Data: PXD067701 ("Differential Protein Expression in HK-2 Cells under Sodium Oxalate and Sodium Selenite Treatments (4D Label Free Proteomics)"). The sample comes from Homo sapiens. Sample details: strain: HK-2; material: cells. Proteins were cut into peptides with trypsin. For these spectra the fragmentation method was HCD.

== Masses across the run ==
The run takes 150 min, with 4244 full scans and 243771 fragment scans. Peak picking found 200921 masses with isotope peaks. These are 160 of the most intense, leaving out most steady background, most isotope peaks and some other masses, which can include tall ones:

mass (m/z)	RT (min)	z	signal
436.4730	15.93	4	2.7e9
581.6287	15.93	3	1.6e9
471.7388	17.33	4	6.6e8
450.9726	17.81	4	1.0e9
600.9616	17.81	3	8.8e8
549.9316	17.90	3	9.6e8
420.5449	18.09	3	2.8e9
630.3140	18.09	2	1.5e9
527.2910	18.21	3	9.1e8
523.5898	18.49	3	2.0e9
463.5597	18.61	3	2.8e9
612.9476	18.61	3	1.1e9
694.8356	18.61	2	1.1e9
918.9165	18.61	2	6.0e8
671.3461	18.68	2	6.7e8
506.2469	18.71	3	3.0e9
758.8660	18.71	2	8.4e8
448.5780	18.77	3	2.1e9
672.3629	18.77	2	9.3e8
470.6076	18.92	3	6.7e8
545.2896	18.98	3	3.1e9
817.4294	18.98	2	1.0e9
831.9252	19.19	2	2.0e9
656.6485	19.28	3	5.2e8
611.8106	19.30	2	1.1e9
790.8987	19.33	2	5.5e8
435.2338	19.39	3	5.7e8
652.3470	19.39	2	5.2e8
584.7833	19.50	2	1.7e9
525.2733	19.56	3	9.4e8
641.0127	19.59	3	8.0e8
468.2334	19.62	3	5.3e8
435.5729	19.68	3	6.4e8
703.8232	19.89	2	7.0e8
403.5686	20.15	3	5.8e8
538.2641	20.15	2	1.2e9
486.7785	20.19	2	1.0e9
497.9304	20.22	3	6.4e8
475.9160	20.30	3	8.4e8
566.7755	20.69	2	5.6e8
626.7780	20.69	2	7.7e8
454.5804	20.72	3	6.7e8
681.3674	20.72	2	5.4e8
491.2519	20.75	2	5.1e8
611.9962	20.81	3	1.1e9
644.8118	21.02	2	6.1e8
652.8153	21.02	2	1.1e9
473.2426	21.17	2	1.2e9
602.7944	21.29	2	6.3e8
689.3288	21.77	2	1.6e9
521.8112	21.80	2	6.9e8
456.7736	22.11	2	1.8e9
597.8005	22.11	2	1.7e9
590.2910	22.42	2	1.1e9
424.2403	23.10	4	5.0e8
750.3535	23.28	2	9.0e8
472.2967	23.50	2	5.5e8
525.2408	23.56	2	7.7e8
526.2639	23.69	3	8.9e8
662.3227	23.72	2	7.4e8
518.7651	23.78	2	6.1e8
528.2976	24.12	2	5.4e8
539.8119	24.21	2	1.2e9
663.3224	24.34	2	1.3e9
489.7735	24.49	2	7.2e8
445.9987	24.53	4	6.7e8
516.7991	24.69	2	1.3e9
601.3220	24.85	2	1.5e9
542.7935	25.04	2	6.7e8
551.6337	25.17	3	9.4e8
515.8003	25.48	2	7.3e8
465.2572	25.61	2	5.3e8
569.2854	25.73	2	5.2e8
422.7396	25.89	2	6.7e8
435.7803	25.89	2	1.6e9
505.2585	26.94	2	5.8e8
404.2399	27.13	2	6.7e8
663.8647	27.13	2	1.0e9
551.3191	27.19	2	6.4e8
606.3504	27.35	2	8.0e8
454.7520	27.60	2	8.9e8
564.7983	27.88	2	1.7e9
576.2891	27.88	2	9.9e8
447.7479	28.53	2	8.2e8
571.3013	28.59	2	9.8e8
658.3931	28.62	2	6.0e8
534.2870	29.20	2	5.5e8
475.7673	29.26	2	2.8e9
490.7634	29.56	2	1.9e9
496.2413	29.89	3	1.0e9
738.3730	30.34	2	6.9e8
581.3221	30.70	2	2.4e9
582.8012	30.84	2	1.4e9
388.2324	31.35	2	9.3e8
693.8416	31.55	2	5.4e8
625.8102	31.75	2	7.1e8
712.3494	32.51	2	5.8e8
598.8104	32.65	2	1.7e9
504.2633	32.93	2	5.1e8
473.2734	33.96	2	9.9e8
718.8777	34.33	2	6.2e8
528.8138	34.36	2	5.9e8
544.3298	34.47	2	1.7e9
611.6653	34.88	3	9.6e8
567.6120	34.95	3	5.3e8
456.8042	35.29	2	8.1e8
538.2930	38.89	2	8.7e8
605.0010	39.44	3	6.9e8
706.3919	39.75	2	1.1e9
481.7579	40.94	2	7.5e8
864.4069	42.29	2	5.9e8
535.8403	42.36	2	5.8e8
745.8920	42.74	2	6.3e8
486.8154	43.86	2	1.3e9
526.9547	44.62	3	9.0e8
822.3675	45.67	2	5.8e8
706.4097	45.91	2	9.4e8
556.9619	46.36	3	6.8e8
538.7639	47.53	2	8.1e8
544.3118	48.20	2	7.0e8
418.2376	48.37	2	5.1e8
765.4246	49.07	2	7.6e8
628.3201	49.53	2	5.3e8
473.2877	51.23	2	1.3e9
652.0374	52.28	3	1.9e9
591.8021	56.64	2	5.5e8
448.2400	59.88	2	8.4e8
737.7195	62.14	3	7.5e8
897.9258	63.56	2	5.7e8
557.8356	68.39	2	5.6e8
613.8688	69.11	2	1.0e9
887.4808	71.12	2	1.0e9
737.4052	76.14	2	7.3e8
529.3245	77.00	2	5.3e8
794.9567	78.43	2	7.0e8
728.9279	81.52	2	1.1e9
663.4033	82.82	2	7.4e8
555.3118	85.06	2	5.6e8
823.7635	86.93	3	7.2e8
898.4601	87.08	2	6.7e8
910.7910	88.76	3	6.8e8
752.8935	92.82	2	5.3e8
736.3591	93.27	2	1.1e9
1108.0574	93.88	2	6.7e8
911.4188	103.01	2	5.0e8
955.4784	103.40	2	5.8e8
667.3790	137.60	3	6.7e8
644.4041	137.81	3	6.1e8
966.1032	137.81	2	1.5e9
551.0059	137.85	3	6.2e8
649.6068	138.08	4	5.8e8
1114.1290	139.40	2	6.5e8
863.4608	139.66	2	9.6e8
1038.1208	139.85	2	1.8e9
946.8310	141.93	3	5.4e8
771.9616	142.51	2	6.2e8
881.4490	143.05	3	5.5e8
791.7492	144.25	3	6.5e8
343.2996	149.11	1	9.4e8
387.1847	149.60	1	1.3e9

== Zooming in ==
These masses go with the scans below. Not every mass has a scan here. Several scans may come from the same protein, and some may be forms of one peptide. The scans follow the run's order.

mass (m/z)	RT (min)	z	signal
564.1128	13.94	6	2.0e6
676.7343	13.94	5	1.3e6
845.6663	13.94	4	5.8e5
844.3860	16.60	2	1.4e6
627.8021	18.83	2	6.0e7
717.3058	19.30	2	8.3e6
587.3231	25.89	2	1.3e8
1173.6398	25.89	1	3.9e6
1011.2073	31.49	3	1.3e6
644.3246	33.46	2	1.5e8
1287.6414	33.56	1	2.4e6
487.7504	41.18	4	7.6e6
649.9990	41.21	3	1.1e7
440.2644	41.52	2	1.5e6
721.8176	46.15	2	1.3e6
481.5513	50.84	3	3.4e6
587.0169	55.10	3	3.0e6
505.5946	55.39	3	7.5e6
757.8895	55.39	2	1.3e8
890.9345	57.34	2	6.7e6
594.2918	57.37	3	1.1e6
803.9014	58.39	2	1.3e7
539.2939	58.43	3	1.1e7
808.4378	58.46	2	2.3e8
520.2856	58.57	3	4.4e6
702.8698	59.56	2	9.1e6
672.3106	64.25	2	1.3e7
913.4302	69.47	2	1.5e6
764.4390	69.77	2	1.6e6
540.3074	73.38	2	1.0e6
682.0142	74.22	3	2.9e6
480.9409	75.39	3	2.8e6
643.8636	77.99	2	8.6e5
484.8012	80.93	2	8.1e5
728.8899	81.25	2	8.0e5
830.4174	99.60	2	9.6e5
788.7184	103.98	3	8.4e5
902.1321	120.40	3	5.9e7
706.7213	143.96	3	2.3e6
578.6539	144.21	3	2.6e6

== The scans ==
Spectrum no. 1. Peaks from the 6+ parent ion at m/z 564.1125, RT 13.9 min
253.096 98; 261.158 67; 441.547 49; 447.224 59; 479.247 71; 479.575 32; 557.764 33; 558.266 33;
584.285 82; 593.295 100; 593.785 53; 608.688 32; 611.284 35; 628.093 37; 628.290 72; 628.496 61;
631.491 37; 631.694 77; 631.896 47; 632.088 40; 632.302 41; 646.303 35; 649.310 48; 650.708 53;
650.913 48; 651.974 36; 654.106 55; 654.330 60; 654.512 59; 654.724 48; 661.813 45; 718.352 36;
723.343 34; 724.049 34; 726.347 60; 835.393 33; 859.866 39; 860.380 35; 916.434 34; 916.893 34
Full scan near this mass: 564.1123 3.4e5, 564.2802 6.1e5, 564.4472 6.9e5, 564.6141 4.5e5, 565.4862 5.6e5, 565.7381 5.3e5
Putative IDs:
1. IIDHSHSDGLHTIHEHDLHAAAHNHHGENK [90%]
Labelled peaks: 261.158 (y_2), 441.547 (y_12^3+), 447.224 (y_4), 479.247 (y_13^3+), 557.764 (y_10^2+), 558.266 (y_10^2+ iso1), 584.285 (y_5), 593.295 (y_11^2+), 651.974 (y_17^3+), 661.813 (y_12^2+), 718.352 (y_13^2+), 723.343 (y_19^3+), 835.393 (y_7)

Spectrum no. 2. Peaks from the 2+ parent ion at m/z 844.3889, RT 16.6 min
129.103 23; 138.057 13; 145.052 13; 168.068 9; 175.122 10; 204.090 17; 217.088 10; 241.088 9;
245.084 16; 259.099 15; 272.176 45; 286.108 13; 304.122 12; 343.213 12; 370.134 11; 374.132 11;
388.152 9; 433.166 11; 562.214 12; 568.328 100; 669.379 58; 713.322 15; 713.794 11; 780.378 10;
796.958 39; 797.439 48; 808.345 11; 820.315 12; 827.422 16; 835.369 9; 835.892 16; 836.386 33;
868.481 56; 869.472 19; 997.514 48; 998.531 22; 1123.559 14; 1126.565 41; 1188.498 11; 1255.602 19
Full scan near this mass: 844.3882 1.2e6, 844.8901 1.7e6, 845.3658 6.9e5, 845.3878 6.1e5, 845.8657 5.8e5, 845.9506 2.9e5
Putative IDs:
1. STDEEEEAQTPQAPR [99%]
Labelled peaks: 175.122 (y_1), 272.176 (y_2), 286.108 (b_3-H2O), 304.122 (b_3), 343.213 (y_3), 433.166 (b_4), 562.214 (b_5), 568.328 (y_5), 669.379 (y_6), 797.439 (y_7), 835.369 (precursor-H2O^2+), 868.481 (y_8), 997.514 (y_9), 1126.565 (y_10), 1255.602 (y_11)

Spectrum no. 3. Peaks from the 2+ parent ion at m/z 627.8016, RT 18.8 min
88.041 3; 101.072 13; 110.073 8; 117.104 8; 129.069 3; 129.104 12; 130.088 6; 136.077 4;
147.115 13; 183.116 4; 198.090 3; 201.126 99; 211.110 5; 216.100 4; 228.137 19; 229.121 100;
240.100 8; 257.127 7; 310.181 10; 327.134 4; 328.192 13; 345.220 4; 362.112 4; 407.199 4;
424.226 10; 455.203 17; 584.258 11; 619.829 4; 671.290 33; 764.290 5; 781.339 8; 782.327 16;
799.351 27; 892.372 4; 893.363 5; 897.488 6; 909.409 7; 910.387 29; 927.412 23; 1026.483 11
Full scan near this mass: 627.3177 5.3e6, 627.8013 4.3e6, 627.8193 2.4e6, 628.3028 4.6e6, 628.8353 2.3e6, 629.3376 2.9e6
Putative IDs:
1. DLVQQSC[+57.0215]NYK [99%]
Labelled peaks: 88.041 (a_1), 101.072 (immonium Q), 129.104 (y_1-H2O), 130.088 (y_1-NH3), 136.077 (immonium Y), 147.115 (y_1), 198.090 (int(QS-H2O)), 201.126 (a_2), 211.110 (b_2-H2O), 216.100 (int(QS)), 228.137 (int(VQ)), 229.121 (b_2), 257.127 (int(QQ)), 310.181 (y_2), 328.192 (b_3), 407.199 (y_3-NH3), 424.226 (y_3), 455.203 (y_7-H2O^2+), 584.258 (y_4), 671.290 (y_5), 781.339 (y_6-H2O), 782.327 (y_6-NH3), 799.351 (y_6), 909.409 (y_7-H2O), 910.387 (y_7-NH3), 927.412 (y_7), 1026.483 (y_8)

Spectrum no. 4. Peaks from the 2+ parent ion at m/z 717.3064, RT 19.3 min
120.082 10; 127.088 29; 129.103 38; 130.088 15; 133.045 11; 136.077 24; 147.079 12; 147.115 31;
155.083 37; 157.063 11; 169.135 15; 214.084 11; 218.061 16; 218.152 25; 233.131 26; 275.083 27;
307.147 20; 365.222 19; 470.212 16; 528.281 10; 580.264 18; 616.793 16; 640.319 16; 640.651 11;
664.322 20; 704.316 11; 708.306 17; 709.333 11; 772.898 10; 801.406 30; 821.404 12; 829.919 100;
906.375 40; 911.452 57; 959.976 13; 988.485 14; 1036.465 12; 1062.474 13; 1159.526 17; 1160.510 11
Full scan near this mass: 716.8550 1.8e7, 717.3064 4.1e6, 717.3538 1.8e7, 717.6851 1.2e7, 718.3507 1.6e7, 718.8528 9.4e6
Putative IDs:
1. C[+57.0215]GGPGVSDAYYC[+57.0215]K [99%]
Labelled peaks: 129.103 (y_1-H2O), 130.088 (y_1-NH3), 133.045 (a_1), 136.077 (immonium Y), 147.115 (y_1), 218.061 (b_2), 275.083 (b_3), 307.147 (y_2), 470.212 (y_3), 580.264 (y_10^2+), 704.316 (y_5), 708.306 (precursor-H2O^2+), 906.375 (y_7), 1062.474 (y_9), 1159.526 (y_10)

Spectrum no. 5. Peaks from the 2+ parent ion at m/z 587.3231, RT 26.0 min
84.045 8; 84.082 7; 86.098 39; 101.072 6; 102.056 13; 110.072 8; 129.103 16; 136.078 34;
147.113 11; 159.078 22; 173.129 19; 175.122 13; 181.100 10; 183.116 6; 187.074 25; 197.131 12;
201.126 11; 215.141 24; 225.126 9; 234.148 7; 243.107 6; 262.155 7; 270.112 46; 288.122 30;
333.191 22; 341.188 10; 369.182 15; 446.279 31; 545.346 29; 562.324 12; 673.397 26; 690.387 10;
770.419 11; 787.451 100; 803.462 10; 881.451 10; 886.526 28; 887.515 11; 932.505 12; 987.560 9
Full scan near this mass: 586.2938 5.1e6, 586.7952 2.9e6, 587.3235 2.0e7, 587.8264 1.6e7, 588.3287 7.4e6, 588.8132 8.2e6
Putative IDs:
1. DATVNQVLASR [99%]
Labelled peaks: 84.045 (immonium Q-NH3), 86.098 (immonium L/I), 101.072 (immonium Q), 159.078 (a_2), 173.129 (int(TV-CO)), 175.122 (y_1), 183.116 (int(TV-H2O)), 187.074 (b_2), 201.126 (int(TV)), 262.155 (y_2), 270.112 (b_3-H2O), 288.122 (b_3), 333.191 (y_3), 369.182 (b_4-H2O), 446.279 (y_4), 545.346 (y_5), 673.397 (y_6), 770.419 (y_7-NH3), 787.451 (y_7), 886.526 (y_8), 987.560 (y_9)

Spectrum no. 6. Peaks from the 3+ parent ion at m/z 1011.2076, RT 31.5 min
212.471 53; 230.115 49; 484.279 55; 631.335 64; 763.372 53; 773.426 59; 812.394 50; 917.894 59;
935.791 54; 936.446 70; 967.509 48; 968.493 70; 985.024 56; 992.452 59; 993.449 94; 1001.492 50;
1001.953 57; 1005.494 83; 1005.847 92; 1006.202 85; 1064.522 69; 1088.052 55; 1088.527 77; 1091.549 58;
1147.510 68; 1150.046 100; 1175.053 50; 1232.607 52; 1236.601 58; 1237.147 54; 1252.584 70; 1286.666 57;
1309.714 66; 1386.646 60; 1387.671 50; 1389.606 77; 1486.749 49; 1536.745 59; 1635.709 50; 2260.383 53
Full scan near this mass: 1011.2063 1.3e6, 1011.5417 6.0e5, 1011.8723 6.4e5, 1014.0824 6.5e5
Putative IDs:
1. KVVEINHEDLGHDHVSHLDILAVQEGK [60%]
Labelled peaks: 631.335 (y_6), 773.426 (y_14^2+), 812.394 (b_14^2+), 968.493 (y_26^3+), 1064.522 (b_9), 1088.052 (b_19^2+), 1309.714 (y_12), 1486.749 (b_13)

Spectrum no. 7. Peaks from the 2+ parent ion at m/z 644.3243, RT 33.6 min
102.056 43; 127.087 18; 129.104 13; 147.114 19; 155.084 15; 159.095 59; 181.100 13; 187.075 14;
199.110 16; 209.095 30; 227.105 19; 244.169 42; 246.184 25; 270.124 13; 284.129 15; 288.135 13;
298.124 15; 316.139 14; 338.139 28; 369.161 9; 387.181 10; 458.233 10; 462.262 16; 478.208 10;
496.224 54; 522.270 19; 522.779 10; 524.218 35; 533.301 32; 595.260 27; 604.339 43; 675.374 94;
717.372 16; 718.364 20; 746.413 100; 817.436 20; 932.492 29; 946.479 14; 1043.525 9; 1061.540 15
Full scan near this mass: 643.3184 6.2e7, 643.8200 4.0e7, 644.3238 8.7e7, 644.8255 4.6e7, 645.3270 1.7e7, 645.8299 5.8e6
Putative IDs:
1. EPEWAAAASEVK [99%]
Labelled peaks: 102.056 (a_1), 129.104 (y_1-H2O), 147.114 (y_1), 159.095 (immonium W), 199.110 (a_2), 209.095 (b_2-H2O), 227.105 (b_2), 246.184 (y_2), 338.139 (b_3-H2O), 458.233 (y_9-NH3^2+), 462.262 (y_4), 522.270 (y_10-H2O^2+), 524.218 (b_4-H2O), 533.301 (y_5), 595.260 (b_5-H2O), 604.339 (y_6), 675.374 (y_7), 746.413 (y_8), 932.492 (y_9), 1043.525 (y_10-H2O), 1061.540 (y_10)

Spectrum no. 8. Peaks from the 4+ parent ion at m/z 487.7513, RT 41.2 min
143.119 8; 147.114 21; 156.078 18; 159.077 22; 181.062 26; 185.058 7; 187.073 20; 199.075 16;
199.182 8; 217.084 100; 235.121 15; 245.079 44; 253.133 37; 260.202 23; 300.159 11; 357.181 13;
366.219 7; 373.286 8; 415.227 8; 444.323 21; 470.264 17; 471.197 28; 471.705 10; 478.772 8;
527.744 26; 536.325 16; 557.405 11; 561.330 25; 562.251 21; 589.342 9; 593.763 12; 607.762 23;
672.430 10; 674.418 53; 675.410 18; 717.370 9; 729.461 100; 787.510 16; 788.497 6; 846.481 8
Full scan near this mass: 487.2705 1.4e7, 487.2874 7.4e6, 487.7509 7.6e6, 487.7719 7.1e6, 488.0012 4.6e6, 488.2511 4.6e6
Putative IDs:
1. RTC[+57.0215]EEHQLC[+57.0215]VVAVLPH [90%]
Labelled peaks: 156.078 (y_1), 235.121 (y_2-H2O), 253.133 (y_2), 366.219 (y_3), 471.197 (b_7^2+), 527.744 (b_8^2+), 536.325 (y_5), 607.762 (b_9^2+)

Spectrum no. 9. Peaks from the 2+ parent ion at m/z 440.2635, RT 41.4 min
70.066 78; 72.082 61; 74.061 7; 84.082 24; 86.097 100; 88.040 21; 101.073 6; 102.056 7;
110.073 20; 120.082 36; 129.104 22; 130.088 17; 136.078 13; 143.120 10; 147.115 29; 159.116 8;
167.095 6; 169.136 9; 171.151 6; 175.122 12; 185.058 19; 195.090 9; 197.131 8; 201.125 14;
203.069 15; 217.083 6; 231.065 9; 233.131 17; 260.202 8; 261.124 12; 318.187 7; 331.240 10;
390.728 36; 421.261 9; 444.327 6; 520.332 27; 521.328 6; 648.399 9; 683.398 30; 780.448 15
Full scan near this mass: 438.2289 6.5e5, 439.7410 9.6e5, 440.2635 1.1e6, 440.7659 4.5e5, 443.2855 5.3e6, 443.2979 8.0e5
Putative IDs:
1. VPYVFVR [99%]
Labelled peaks: 70.066 (immonium P), 72.082 (immonium V), 120.082 (immonium F), 136.078 (immonium Y), 169.136 (a_2), 175.122 (y_1), 197.131 (b_2), 390.728 (y_6^2+), 421.261 (y_3), 520.332 (y_4), 683.398 (y_5), 780.448 (y_6)

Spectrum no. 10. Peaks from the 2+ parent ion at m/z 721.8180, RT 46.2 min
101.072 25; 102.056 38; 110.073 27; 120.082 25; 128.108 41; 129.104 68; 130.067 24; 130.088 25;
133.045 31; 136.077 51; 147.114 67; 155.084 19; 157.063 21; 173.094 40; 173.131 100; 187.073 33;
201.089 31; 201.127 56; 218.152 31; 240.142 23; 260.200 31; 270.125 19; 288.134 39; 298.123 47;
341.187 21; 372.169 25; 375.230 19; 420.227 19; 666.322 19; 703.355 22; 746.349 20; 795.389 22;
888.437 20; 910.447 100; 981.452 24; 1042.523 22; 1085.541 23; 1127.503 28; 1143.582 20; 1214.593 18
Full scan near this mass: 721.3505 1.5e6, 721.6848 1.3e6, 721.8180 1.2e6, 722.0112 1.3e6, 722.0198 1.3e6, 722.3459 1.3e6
Putative IDs:
1. EWGC[+57.0215]PFMETSAK [90%]
Labelled peaks: 102.056 (a_1), 120.082 (immonium F), 129.104 (y_1-H2O), 130.088 (y_1-NH3), 133.045 (immonium C(cam)), 147.114 (y_1), 201.127 (y_2-NH3), 218.152 (y_2), 298.123 (b_2-H2O), 666.322 (y_6), 795.389 (y_7-H2O), 910.447 (y_8), 1127.503 (y_10)

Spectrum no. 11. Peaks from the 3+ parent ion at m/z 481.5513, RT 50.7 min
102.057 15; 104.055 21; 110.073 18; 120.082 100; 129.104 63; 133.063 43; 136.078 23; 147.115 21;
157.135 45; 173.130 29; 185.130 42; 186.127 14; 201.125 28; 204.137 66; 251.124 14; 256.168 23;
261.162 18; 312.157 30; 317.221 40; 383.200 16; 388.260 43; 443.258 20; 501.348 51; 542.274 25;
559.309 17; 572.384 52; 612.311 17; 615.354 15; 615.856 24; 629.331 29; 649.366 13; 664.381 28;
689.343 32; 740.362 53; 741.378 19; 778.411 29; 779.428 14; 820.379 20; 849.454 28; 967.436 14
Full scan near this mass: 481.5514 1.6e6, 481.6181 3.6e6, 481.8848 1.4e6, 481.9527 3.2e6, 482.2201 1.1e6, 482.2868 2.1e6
Putative IDs:
1. DC[+57.0215]SLFMFGSHNK [90%]
Labelled peaks: 104.055 (immonium M), 110.073 (immonium H), 120.082 (immonium F), 129.104 (y_1-H2O), 147.115 (y_1), 261.162 (y_2), 542.274 (y_5), 689.343 (y_6), 820.379 (y_7)

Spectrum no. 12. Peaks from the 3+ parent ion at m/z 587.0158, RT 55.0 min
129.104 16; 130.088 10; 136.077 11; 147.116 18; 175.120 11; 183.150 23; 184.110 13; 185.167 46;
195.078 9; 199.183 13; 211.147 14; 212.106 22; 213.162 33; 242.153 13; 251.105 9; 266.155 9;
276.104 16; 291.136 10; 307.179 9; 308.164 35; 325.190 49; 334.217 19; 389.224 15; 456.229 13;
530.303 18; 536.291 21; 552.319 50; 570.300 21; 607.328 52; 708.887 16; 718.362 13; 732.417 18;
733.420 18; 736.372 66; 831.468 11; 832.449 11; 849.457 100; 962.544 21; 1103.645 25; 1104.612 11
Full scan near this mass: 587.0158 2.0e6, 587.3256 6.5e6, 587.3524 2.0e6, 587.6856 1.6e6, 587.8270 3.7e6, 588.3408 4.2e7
Putative IDs:
1. VLLQTTPPHVIGQLDK [60%]
Labelled peaks: 129.104 (y_1-H2O), 130.088 (y_1-NH3), 185.167 (a_2), 213.162 (b_2), 552.319 (y_10^2+), 708.887 (y_13-NH3^2+)

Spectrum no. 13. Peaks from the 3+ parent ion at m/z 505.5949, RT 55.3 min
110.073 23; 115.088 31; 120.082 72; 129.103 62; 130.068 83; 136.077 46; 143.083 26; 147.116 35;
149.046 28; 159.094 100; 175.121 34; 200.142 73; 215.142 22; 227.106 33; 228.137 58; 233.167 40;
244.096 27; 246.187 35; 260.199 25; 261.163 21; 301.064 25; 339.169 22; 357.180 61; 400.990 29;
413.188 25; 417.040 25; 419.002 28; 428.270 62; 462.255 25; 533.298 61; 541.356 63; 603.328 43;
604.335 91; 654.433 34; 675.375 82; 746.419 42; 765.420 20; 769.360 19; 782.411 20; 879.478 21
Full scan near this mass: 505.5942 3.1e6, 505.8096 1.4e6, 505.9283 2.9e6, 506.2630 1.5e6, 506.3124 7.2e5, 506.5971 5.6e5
Relative to scan 7, the neutral mass is about 227.13 Da heavier. The peaks in common include that scan's y_1, y_2, y_5, y_6, y_7 and y_8.
Putative IDs:
1. NLEPEWAAAASEVK [99%]
Labelled peaks: 115.088 (int(AA-CO)), 129.103 (y_1-H2O), 143.083 (int(AA)), 147.116 (y_1), 159.094 (immonium W), 200.142 (a_2), 227.106 (int(EP)), 228.137 (b_2), 246.187 (y_2), 339.169 (b_3-H2O), 357.180 (b_3), 413.188 (int(PEW)), 533.298 (y_5), 604.335 (y_6), 675.375 (y_7), 746.419 (y_8), 769.360 (b_6)

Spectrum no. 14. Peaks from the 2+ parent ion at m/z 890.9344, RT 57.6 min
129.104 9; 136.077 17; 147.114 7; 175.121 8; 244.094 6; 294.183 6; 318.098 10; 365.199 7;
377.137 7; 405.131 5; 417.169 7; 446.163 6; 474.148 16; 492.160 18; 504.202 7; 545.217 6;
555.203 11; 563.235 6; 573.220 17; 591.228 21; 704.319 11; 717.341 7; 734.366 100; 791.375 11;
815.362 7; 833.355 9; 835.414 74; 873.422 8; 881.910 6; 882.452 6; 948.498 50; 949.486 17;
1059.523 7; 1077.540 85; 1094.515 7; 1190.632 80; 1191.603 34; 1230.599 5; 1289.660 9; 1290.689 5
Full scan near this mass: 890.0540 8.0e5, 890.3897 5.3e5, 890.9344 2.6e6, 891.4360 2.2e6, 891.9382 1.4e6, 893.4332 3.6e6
Putative IDs:
1. SSSDDVIELTPSNFNR [99%]
Labelled peaks: 175.121 (y_1), 244.094 (b_3-H2O), 318.098 (int(SDD)), 377.137 (b_4), 405.131 (int(SSDD)), 417.169 (int(SDDV)), 474.148 (b_5-H2O), 492.160 (b_5), 563.235 (a_6), 573.220 (b_6-H2O), 591.228 (b_6), 704.319 (b_7), 717.341 (y_6-NH3), 734.366 (y_6), 815.362 (b_8-H2O), 833.355 (b_8), 835.414 (y_7), 881.910 (precursor-H2O^2+), 948.498 (y_8), 1059.523 (y_9-H2O), 1077.540 (y_9), 1190.632 (y_10)

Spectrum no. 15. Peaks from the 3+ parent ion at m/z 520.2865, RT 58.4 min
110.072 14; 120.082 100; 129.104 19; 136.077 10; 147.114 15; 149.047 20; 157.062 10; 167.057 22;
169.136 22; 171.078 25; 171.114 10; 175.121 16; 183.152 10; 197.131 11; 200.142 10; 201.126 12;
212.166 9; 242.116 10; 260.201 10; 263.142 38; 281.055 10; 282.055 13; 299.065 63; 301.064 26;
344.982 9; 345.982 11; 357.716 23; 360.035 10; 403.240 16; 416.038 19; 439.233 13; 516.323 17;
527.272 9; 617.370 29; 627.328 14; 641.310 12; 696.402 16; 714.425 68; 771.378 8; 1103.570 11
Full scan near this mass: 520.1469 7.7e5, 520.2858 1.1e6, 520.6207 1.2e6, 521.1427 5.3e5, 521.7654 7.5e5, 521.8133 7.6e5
Putative IDs:
1. STAPVGGGAFPTIVER [90%]
Labelled peaks: 120.082 (immonium F), 171.078 (b_2-H2O), 175.121 (y_1), 242.116 (b_3-H2O), 357.716 (y_6^2+), 403.240 (y_3), 439.233 (int(PVGGGA)), 516.323 (y_4), 617.370 (y_5), 714.425 (y_6)

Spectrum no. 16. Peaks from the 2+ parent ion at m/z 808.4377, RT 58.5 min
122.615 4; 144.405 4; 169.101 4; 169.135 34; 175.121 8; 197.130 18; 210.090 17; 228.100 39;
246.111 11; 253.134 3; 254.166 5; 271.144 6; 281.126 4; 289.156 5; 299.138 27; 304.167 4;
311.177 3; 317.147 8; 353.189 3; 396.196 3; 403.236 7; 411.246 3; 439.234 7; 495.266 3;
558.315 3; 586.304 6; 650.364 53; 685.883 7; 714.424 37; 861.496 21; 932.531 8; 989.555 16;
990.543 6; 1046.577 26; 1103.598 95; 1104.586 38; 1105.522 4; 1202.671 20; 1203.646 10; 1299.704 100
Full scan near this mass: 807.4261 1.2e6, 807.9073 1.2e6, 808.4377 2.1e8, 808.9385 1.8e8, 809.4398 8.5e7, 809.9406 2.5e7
Against scan 15, this peptide measures about 57.02 Da heavier. Shared peaks include scan 15's y_1, y_3 and y_6.
Putative IDs:
1. GSTAPVGGGAFPTIVER [99%]
Labelled peaks: 169.101 (int(AP)), 169.135 (int(PV-CO)), 175.121 (y_1), 197.130 (int(PV)), 228.100 (b_3-H2O), 246.111 (b_3), 271.144 (int(VGGG)), 289.156 (a_4), 299.138 (b_4-H2O), 304.167 (y_2), 311.177 (int(PVGG)), 317.147 (b_4), 396.196 (b_5-H2O), 403.236 (y_3), 439.234 (int(PVGGGA)), 495.266 (b_6-H2O), 650.364 (y_13^2+), 685.883 (y_14^2+), 714.424 (y_6), 861.496 (y_7), 932.531 (y_8), 989.555 (y_9), 1046.577 (y_10), 1103.598 (y_11), 1202.671 (y_12)

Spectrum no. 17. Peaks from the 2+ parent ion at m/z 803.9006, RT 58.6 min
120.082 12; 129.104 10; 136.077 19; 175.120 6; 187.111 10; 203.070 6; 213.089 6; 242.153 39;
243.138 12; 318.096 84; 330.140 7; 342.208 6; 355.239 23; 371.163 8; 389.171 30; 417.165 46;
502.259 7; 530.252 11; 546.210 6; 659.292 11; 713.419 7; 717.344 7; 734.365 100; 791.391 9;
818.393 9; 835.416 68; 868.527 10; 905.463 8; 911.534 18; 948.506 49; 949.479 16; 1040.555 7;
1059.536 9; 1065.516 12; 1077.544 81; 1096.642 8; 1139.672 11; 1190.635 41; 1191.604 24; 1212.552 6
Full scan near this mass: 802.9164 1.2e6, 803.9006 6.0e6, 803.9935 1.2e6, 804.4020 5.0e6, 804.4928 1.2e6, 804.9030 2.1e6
Against scan 14, this peptide measures about 174.07 Da lighter. The peaks in common include that scan's y_1, y_6, y_7, y_8, y_9 and y_10. Shifted by that mass: that scan's b_4 to 203.070 (b_2 here), b_5 to 318.096 (b_3 here), b_6 to 417.165 (b_4 here), b_7 to 530.252 (b_5 here), b_8 to 659.292 (b_6 here).
Putative IDs:
1. SDDVIELTPSNFNR [99%]
Labelled peaks: 120.082 (immonium F), 175.120 (y_1), 203.070 (b_2), 243.138 (int(IE)), 318.096 (b_3), 342.208 (int(VIE)), 389.171 (a_4), 417.165 (b_4), 502.259 (a_5), 530.252 (b_5), 659.292 (b_6), 717.344 (y_6-NH3), 734.365 (y_6), 818.393 (y_7-NH3), 835.416 (y_7), 948.506 (y_8), 1059.536 (y_9-H2O), 1077.544 (y_9), 1190.635 (y_10)

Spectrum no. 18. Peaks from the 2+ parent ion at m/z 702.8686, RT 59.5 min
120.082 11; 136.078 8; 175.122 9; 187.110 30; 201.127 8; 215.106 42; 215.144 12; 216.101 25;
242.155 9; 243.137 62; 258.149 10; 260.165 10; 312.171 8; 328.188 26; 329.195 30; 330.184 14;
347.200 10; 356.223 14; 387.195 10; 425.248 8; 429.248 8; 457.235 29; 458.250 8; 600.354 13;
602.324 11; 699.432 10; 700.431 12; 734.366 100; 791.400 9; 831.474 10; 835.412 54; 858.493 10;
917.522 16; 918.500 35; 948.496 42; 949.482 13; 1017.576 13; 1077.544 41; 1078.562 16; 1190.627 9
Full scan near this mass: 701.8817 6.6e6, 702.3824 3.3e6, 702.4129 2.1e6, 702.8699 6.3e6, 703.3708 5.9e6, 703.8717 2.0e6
Compared with scan 17, the neutral mass is about 202.06 Da lighter. Shared peaks include scan 17's y_1, y_6, y_7, y_8, y_9 and y_10. Moved by the same mass: that scan's b_4 to 215.106 (b_2 here), b_5 to 328.188 (b_3 here), b_6 to 457.235 (b_4 here).
Putative IDs:
1. DVIELTPSNFNR [99%]
Labelled peaks: 120.082 (immonium F), 175.122 (y_1), 187.110 (a_2), 215.106 (b_2), 243.137 (int(IE)), 328.188 (b_3), 356.223 (int(IEL)), 457.235 (b_4), 734.366 (y_6), 835.412 (y_7), 948.496 (y_8), 1077.544 (y_9), 1190.627 (y_10)

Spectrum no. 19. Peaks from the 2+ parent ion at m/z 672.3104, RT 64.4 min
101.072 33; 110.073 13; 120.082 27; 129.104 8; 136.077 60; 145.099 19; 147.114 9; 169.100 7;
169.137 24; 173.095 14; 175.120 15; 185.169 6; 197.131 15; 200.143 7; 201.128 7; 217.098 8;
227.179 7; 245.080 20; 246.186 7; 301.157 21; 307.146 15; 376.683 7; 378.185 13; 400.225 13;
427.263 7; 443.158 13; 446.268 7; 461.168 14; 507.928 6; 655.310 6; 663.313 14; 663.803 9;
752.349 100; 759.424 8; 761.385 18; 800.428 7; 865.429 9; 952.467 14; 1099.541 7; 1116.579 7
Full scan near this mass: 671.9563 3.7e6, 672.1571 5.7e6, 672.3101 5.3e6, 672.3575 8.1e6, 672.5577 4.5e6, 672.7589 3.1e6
Putative IDs:
1. EDFSLPAYMDR [99%]
Labelled peaks: 120.082 (immonium F), 136.077 (immonium Y), 169.100 (int(PA)), 175.120 (y_1), 201.128 (int(SL)), 245.080 (b_2), 376.683 (y_6^2+), 461.168 (b_4-H2O), 663.313 (precursor-H2O^2+), 663.803 (precursor-NH3^2+), 752.349 (y_6), 865.429 (y_7), 952.467 (y_8), 1099.541 (y_9)

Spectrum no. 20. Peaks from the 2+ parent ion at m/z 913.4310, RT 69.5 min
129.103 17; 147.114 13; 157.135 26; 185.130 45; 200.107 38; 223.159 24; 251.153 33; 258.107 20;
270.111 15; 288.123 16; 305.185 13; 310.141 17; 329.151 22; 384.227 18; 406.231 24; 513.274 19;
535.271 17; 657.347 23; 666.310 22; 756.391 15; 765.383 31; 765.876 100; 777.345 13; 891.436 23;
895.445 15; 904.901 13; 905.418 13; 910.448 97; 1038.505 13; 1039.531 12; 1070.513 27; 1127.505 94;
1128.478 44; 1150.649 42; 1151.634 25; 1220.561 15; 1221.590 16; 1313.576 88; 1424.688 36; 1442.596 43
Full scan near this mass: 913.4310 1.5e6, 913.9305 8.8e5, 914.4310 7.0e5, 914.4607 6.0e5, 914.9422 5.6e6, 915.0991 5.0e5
Against scan 10, this peptide measures about 383.23 Da heavier. Recurring here: that scan's y_1, y_6, y_8 and y_10.
Putative IDs:
1. ALAQEWGC[+57.0215]PFMETSAK [99%]
Labelled peaks: 129.103 (y_1-H2O), 147.114 (y_1), 157.135 (a_2), 185.130 (b_2), 305.185 (y_3), 384.227 (b_4), 406.231 (y_4), 513.274 (b_5), 535.271 (y_5), 666.310 (y_6), 777.345 (y_13-NH3^2+), 904.901 (precursor-NH3^2+), 910.448 (y_8), 1127.505 (y_10), 1313.576 (y_11), 1442.596 (y_12)

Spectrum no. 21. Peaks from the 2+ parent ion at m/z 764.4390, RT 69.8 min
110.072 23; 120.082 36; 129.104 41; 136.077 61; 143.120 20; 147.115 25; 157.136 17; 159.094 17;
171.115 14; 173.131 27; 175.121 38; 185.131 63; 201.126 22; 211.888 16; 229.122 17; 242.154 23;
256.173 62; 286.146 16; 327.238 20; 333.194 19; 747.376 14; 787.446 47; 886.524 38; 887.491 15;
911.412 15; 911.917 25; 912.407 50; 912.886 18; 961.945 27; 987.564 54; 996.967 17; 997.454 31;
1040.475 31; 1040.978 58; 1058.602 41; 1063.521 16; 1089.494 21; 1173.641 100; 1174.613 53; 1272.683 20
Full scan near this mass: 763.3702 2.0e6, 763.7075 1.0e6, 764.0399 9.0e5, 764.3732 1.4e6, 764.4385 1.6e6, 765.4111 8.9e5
Against scan 5, this peptide measures about 354.23 Da heavier. The peaks in common include scan 5's y_1, y_3, y_7, y_8 and y_9.
Putative IDs:
1. LAAVDATVNQVLASR [99%]
Labelled peaks: 157.136 (a_2), 175.121 (y_1), 185.131 (b_2), 242.154 (int(AAV)), 256.173 (b_3), 286.146 (int(AVD)), 333.194 (y_3), 787.446 (y_7), 886.524 (y_8), 987.564 (y_9), 1058.602 (y_10), 1173.641 (y_11), 1272.683 (y_12)

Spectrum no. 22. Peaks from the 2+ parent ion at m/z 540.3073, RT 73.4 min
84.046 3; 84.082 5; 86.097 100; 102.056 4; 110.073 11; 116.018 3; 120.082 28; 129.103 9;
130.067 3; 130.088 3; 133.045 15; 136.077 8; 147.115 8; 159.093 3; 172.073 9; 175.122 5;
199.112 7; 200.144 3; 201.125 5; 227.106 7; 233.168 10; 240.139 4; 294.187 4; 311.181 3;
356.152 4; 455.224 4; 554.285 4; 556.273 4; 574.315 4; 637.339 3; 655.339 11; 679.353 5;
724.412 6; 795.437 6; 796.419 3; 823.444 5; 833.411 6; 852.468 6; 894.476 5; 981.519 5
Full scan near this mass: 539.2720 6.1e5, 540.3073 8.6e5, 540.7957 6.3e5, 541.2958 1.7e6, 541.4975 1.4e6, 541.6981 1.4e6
Putative IDs:
1. GNIASIMVFK [60%]
Labelled peaks: 84.082 (immonium K-NH3), 86.097 (immonium L/I), 120.082 (immonium F), 129.103 (y_1-H2O), 130.088 (y_1-NH3), 147.115 (y_1), 172.073 (b_2), 201.125 (int(SI)), 724.412 (y_6), 795.437 (y_7)

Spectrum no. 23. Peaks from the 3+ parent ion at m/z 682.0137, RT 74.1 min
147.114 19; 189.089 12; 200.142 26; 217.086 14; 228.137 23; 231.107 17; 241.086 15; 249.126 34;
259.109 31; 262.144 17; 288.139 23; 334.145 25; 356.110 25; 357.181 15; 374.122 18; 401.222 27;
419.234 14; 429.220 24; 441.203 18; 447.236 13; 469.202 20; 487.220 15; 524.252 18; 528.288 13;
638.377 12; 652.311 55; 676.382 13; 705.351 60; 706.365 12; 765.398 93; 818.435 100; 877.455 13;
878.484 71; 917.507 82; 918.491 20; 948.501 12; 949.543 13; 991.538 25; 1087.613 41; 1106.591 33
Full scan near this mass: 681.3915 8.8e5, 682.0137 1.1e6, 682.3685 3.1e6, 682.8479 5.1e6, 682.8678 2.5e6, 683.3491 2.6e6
Putative IDs: none found

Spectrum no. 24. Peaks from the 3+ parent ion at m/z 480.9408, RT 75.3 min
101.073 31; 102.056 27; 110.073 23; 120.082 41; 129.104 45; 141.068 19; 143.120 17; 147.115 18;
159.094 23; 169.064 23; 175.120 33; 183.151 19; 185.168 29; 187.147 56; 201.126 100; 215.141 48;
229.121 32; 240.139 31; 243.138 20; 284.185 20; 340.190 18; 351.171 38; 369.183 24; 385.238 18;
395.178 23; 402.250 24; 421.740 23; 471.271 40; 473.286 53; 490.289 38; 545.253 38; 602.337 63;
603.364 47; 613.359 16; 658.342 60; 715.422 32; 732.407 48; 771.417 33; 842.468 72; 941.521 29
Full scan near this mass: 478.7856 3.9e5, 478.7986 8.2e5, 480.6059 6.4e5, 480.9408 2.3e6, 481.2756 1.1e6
Putative IDs:
1. EGVTLVAILC[+57.0215]THK [99%]
Labelled peaks: 102.056 (a_1), 110.073 (immonium H), 129.104 (y_1-H2O), 147.115 (y_1), 169.064 (b_2-H2O), 369.183 (b_4-H2O), 421.740 (y_7^2+), 471.271 (y_8^2+), 545.253 (y_4), 658.342 (y_5), 771.417 (y_6), 842.468 (y_7), 941.521 (y_8)

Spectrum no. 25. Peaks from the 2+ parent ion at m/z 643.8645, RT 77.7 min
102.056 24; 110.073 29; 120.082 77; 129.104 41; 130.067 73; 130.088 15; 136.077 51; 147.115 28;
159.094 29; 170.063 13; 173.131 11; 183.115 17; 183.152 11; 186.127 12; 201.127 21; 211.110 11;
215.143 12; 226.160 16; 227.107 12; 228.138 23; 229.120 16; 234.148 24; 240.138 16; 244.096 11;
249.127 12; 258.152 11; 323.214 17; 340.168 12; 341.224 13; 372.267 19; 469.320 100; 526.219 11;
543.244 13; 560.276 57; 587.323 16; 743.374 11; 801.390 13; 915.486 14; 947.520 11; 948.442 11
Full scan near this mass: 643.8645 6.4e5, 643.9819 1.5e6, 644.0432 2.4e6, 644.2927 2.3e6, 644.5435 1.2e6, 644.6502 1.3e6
Putative IDs:
1. LPEIMNITEVK [50%]
Labelled peaks: 102.056 (immonium E), 129.104 (y_1-H2O), 130.088 (y_1-NH3), 147.115 (y_1), 183.152 (a_2), 587.323 (y_10^2+), 947.520 (y_8)

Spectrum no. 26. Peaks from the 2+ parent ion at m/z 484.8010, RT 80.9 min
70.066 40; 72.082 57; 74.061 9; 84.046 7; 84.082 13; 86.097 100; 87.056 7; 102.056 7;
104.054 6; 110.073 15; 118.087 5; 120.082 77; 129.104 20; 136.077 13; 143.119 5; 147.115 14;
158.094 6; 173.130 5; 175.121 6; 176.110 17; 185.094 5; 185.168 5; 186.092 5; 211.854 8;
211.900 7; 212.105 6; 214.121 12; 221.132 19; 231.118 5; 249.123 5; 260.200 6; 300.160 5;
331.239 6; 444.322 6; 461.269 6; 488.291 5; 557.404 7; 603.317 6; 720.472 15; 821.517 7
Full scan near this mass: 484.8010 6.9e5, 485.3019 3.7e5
Putative IDs:
1. FTYLLALK [98%]
Labelled peaks: 74.061 (immonium T), 84.082 (immonium K-NH3), 86.097 (immonium L/I), 120.082 (immonium F), 129.104 (y_1-H2O), 136.077 (immonium Y), 147.115 (y_1), 221.132 (a_2), 231.118 (b_2-H2O), 249.123 (b_2), 260.200 (y_2), 331.239 (y_3), 444.322 (y_4), 557.404 (y_5), 720.472 (y_6), 821.517 (y_7)

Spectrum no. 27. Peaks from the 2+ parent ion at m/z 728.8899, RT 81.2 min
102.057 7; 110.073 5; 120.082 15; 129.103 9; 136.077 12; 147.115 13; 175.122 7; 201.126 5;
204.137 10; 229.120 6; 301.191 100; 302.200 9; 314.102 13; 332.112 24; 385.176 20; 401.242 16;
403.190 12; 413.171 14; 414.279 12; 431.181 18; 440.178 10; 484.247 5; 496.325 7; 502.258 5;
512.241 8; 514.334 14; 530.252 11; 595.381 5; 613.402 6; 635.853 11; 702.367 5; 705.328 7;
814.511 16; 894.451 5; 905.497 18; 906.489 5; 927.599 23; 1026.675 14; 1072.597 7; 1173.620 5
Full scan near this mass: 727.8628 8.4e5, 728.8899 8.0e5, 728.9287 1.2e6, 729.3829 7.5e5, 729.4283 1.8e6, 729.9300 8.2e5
Putative IDs:
1. DAPTGDVLLDEALK [75%]
Labelled peaks: 102.057 (immonium E), 129.103 (y_1-H2O), 147.115 (y_1), 385.176 (b_4), 401.242 (y_7^2+), 635.853 (y_12^2+), 1072.597 (y_10)

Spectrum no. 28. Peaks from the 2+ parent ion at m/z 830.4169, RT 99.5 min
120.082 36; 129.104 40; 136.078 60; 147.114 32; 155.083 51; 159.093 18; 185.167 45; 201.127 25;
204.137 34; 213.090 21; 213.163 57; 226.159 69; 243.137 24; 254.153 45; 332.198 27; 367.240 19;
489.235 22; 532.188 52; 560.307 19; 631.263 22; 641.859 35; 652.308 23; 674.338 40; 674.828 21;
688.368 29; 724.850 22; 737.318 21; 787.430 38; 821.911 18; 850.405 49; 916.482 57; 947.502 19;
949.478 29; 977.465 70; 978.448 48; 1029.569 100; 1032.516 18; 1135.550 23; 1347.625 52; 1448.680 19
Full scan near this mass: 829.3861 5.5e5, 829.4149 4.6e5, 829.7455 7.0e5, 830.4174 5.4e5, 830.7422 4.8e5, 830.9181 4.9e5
Putative IDs:
1. C[+39.9949]FSPGVIEVQEVQGK [70%]
Labelled peaks: 120.082 (immonium F), 129.104 (y_1-H2O), 147.114 (y_1), 204.137 (y_2), 254.153 (int(PGV)), 332.198 (y_3), 367.240 (int(PGVI)), 532.188 (b_5), 560.307 (y_5), 631.263 (b_6), 641.859 (y_12^2+), 688.368 (y_6), 787.430 (y_7), 821.911 (precursor-NH3^2+), 916.482 (y_8), 1029.569 (y_9)

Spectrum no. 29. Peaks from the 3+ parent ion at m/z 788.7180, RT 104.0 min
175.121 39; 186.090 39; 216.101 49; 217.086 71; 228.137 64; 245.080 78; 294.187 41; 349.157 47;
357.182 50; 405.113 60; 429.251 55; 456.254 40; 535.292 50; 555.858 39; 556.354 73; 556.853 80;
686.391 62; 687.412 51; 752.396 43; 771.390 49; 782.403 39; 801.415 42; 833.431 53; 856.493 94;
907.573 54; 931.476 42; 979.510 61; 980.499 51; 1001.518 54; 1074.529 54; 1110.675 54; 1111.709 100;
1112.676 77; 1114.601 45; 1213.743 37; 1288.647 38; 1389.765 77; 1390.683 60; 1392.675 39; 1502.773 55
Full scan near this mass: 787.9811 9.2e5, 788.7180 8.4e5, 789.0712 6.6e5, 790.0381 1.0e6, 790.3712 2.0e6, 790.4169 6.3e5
Putative IDs:
1. DEC[+57.0215]PTSAVITTINHDEVWFK with an M+2 precursor [85%]
Labelled peaks: 217.086 (a_2), 245.080 (b_2), 294.187 (y_2), 405.113 (b_3), 801.415 (y_13^2+), 979.510 (y_17^2+), 1074.529 (y_8), 1288.647 (y_10), 1502.773 (y_12)

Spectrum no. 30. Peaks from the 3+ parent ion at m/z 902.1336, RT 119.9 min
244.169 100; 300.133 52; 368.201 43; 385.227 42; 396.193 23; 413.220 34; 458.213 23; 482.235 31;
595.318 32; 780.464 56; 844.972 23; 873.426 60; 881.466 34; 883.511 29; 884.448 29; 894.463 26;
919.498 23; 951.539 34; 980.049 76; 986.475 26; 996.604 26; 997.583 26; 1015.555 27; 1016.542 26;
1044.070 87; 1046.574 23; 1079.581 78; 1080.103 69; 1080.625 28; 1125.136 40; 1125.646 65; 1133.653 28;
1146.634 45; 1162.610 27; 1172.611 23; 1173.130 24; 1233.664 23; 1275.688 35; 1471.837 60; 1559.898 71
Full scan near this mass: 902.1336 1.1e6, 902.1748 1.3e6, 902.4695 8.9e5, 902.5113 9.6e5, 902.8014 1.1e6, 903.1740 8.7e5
Putative IDs:
1. GDSTGEAGAGGGVEPSLEHLLDIQGLPK [90%]
Labelled peaks: 244.169 (y_2), 780.464 (y_14^2+), 844.972 (y_15^2+), 883.511 (y_8), 951.539 (y_18^2+), 980.049 (y_19^2+), 996.604 (y_9), 1015.555 (y_20^2+), 1044.070 (y_21^2+), 1079.581 (y_22^2+), 1133.653 (y_10), 1172.611 (y_24^2+), 1559.898 (y_14)

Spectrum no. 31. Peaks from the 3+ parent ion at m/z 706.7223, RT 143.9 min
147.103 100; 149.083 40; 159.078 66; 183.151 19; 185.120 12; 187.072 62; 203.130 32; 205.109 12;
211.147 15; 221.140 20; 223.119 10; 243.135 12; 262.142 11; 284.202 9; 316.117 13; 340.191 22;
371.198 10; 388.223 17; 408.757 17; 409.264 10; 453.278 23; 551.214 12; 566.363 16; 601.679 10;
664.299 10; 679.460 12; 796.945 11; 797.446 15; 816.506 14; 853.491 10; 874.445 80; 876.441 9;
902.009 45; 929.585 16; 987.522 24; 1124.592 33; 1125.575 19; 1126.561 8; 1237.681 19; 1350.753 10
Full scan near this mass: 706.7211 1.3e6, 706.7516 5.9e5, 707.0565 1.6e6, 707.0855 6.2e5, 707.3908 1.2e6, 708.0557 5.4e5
Putative IDs:
1. DAEPLEIILHLPLLC[+57.0215]EDK [99%]
Labelled peaks: 159.078 (a_2), 183.151 (int(PL-CO)), 187.072 (b_2), 211.147 (int(PL)), 243.135 (int(LE)), 262.142 (y_2), 316.117 (b_3), 340.191 (int(EPL)), 551.214 (y_4), 566.363 (int(PLEII)), 601.679 (y_15^3+), 664.299 (y_5), 796.945 (y_13^2+), 797.446 (y_13^2+ iso1), 853.491 (y_14^2+), 874.445 (y_7), 902.009 (y_15^2+), 987.522 (y_8), 1124.592 (y_9), 1237.681 (y_10), 1350.753 (y_11)

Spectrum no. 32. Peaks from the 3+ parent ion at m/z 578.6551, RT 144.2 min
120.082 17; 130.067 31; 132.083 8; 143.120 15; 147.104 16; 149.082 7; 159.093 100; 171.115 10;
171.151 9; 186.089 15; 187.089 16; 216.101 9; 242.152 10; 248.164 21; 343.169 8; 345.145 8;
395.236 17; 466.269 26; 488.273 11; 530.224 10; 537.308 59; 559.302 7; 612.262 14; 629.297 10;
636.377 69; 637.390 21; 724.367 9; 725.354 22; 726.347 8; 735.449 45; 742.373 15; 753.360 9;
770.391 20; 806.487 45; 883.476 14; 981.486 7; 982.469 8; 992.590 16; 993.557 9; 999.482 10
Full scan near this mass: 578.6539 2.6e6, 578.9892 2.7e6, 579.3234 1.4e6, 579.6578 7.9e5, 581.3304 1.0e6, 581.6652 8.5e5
Putative IDs:
1. ANTNEVLWAVVAAFTK [99%]
Labelled peaks: 120.082 (immonium F), 143.120 (int(AV-CO)), 159.093 (immonium W), 171.115 (int(AV)), 186.089 (b_2), 216.101 (int(NT)), 242.152 (int(VAA)), 248.164 (y_2), 345.145 (int(TNE)), 395.236 (y_3), 466.269 (y_4), 488.273 (y_9-NH3^2+), 530.224 (b_5), 537.308 (y_5), 612.262 (b_6-NH3), 629.297 (b_6), 636.377 (y_6), 724.367 (b_7-H2O), 725.354 (b_7-NH3), 735.449 (y_7), 742.373 (b_7), 806.487 (y_8), 981.486 (b_9-H2O), 982.469 (b_9-NH3), 999.482 (b_9)

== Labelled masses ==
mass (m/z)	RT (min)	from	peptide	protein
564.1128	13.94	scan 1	IIDHSHSDGLHTIHEHDLHAAAHNHHGENK	SLC39A10
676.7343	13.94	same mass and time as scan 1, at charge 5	IIDHSHSDGLHTIHEHDLHAAAHNHHGENK	SLC39A10
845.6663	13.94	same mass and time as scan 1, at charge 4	IIDHSHSDGLHTIHEHDLHAAAHNHHGENK	SLC39A10
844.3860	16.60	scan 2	STDEEEEAQTPQAPR	RCOR3
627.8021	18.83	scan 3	DLVQQSC[+57.0215]NYK	SNU13
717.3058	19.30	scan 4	C[+57.0215]GGPGVSDAYYC[+57.0215]K	PHF5A
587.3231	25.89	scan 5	DATVNQVLASR	PDIA6
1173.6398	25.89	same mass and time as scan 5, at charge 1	DATVNQVLASR	PDIA6
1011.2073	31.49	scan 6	KVVEINHEDLGHDHVSHLDILAVQEGK (uncertain)	SLC39A10, if the peptide is right
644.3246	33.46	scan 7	EPEWAAAASEVK	PDIA6
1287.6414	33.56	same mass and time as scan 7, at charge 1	EPEWAAAASEVK	PDIA6
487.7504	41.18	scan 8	RTC[+57.0215]EEHQLC[+57.0215]VVAVLPH	PDIA6
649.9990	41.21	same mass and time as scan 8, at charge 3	RTC[+57.0215]EEHQLC[+57.0215]VVAVLPH	PDIA6
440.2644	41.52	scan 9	VPYVFVR	SNU13
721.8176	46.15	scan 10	EWGC[+57.0215]PFMETSAK	RAP2C (or a close relative)
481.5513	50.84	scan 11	DC[+57.0215]SLFMFGSHNK	RPF2
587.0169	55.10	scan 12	VLLQTTPPHVIGQLDK (uncertain)	SLC30A6, if the peptide is right
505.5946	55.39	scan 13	NLEPEWAAAASEVK	PDIA6
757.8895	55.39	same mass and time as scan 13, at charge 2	NLEPEWAAAASEVK	PDIA6
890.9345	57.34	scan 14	SSSDDVIELTPSNFNR	PDIA6
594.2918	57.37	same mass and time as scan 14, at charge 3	SSSDDVIELTPSNFNR	PDIA6
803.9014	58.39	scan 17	SDDVIELTPSNFNR	PDIA6
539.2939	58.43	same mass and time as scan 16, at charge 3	GSTAPVGGGAFPTIVER	PDIA6
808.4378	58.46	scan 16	GSTAPVGGGAFPTIVER	PDIA6
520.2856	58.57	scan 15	STAPVGGGAFPTIVER	PDIA6
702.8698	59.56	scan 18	DVIELTPSNFNR	PDIA6
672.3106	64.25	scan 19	EDFSLPAYMDR	COX4I1
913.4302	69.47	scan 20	ALAQEWGC[+57.0215]PFMETSAK	RAP2C
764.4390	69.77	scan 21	LAAVDATVNQVLASR	PDIA6
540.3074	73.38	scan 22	GNIASIMVFK (uncertain)	PPP6C, if the peptide is right
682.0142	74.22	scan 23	unassigned	-
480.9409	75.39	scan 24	EGVTLVAILC[+57.0215]THK	PNKD
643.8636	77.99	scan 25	LPEIMNITEVK (uncertain)	TPRKB, if the peptide is right
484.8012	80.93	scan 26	FTYLLALK	PPP6C
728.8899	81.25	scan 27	DAPTGDVLLDEALK (uncertain)	GOLPH3, if the peptide is right
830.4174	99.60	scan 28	C[+39.9949]FSPGVIEVQEVQGK (uncertain)	POLR1C, if the peptide is right
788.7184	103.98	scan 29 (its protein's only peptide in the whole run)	DEC[+57.0215]PTSAVITTINHDEVWFK with an M+2 precursor	BRMS1L (rests on one peptide)
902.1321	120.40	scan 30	GDSTGEAGAGGGVEPSLEHLLDIQGLPK	TMUB2
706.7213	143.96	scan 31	DAEPLEIILHLPLLC[+57.0215]EDK	SNU13
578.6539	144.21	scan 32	ANTNEVLWAVVAAFTK	GOLPH3

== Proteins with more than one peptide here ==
- Scans 3, 9 and 31: 3 peptides of NHP2-like protein 1 (SNU13, P55769). These scans cover residues 24-33, 59-76 and 78-84 of its 128 residues.
- Scans 5, 7, 8, 13, 14, 15, 16, 17, 18 and 21: 10 peptides of Protein disulfide-isomerase A6 (PDIA6, Q15084). These scans cover residues 22-37, 195-208, 217-231, 289-304 and 393-409 of its 440 residues.
- Scans 10 and 20: 2 peptides of Ras-related protein Rap-2c (RAP2C, Q9Y3L5). These scans cover residues 133-148 of its 183 residues. 1 of the peptides could also come from a close relative.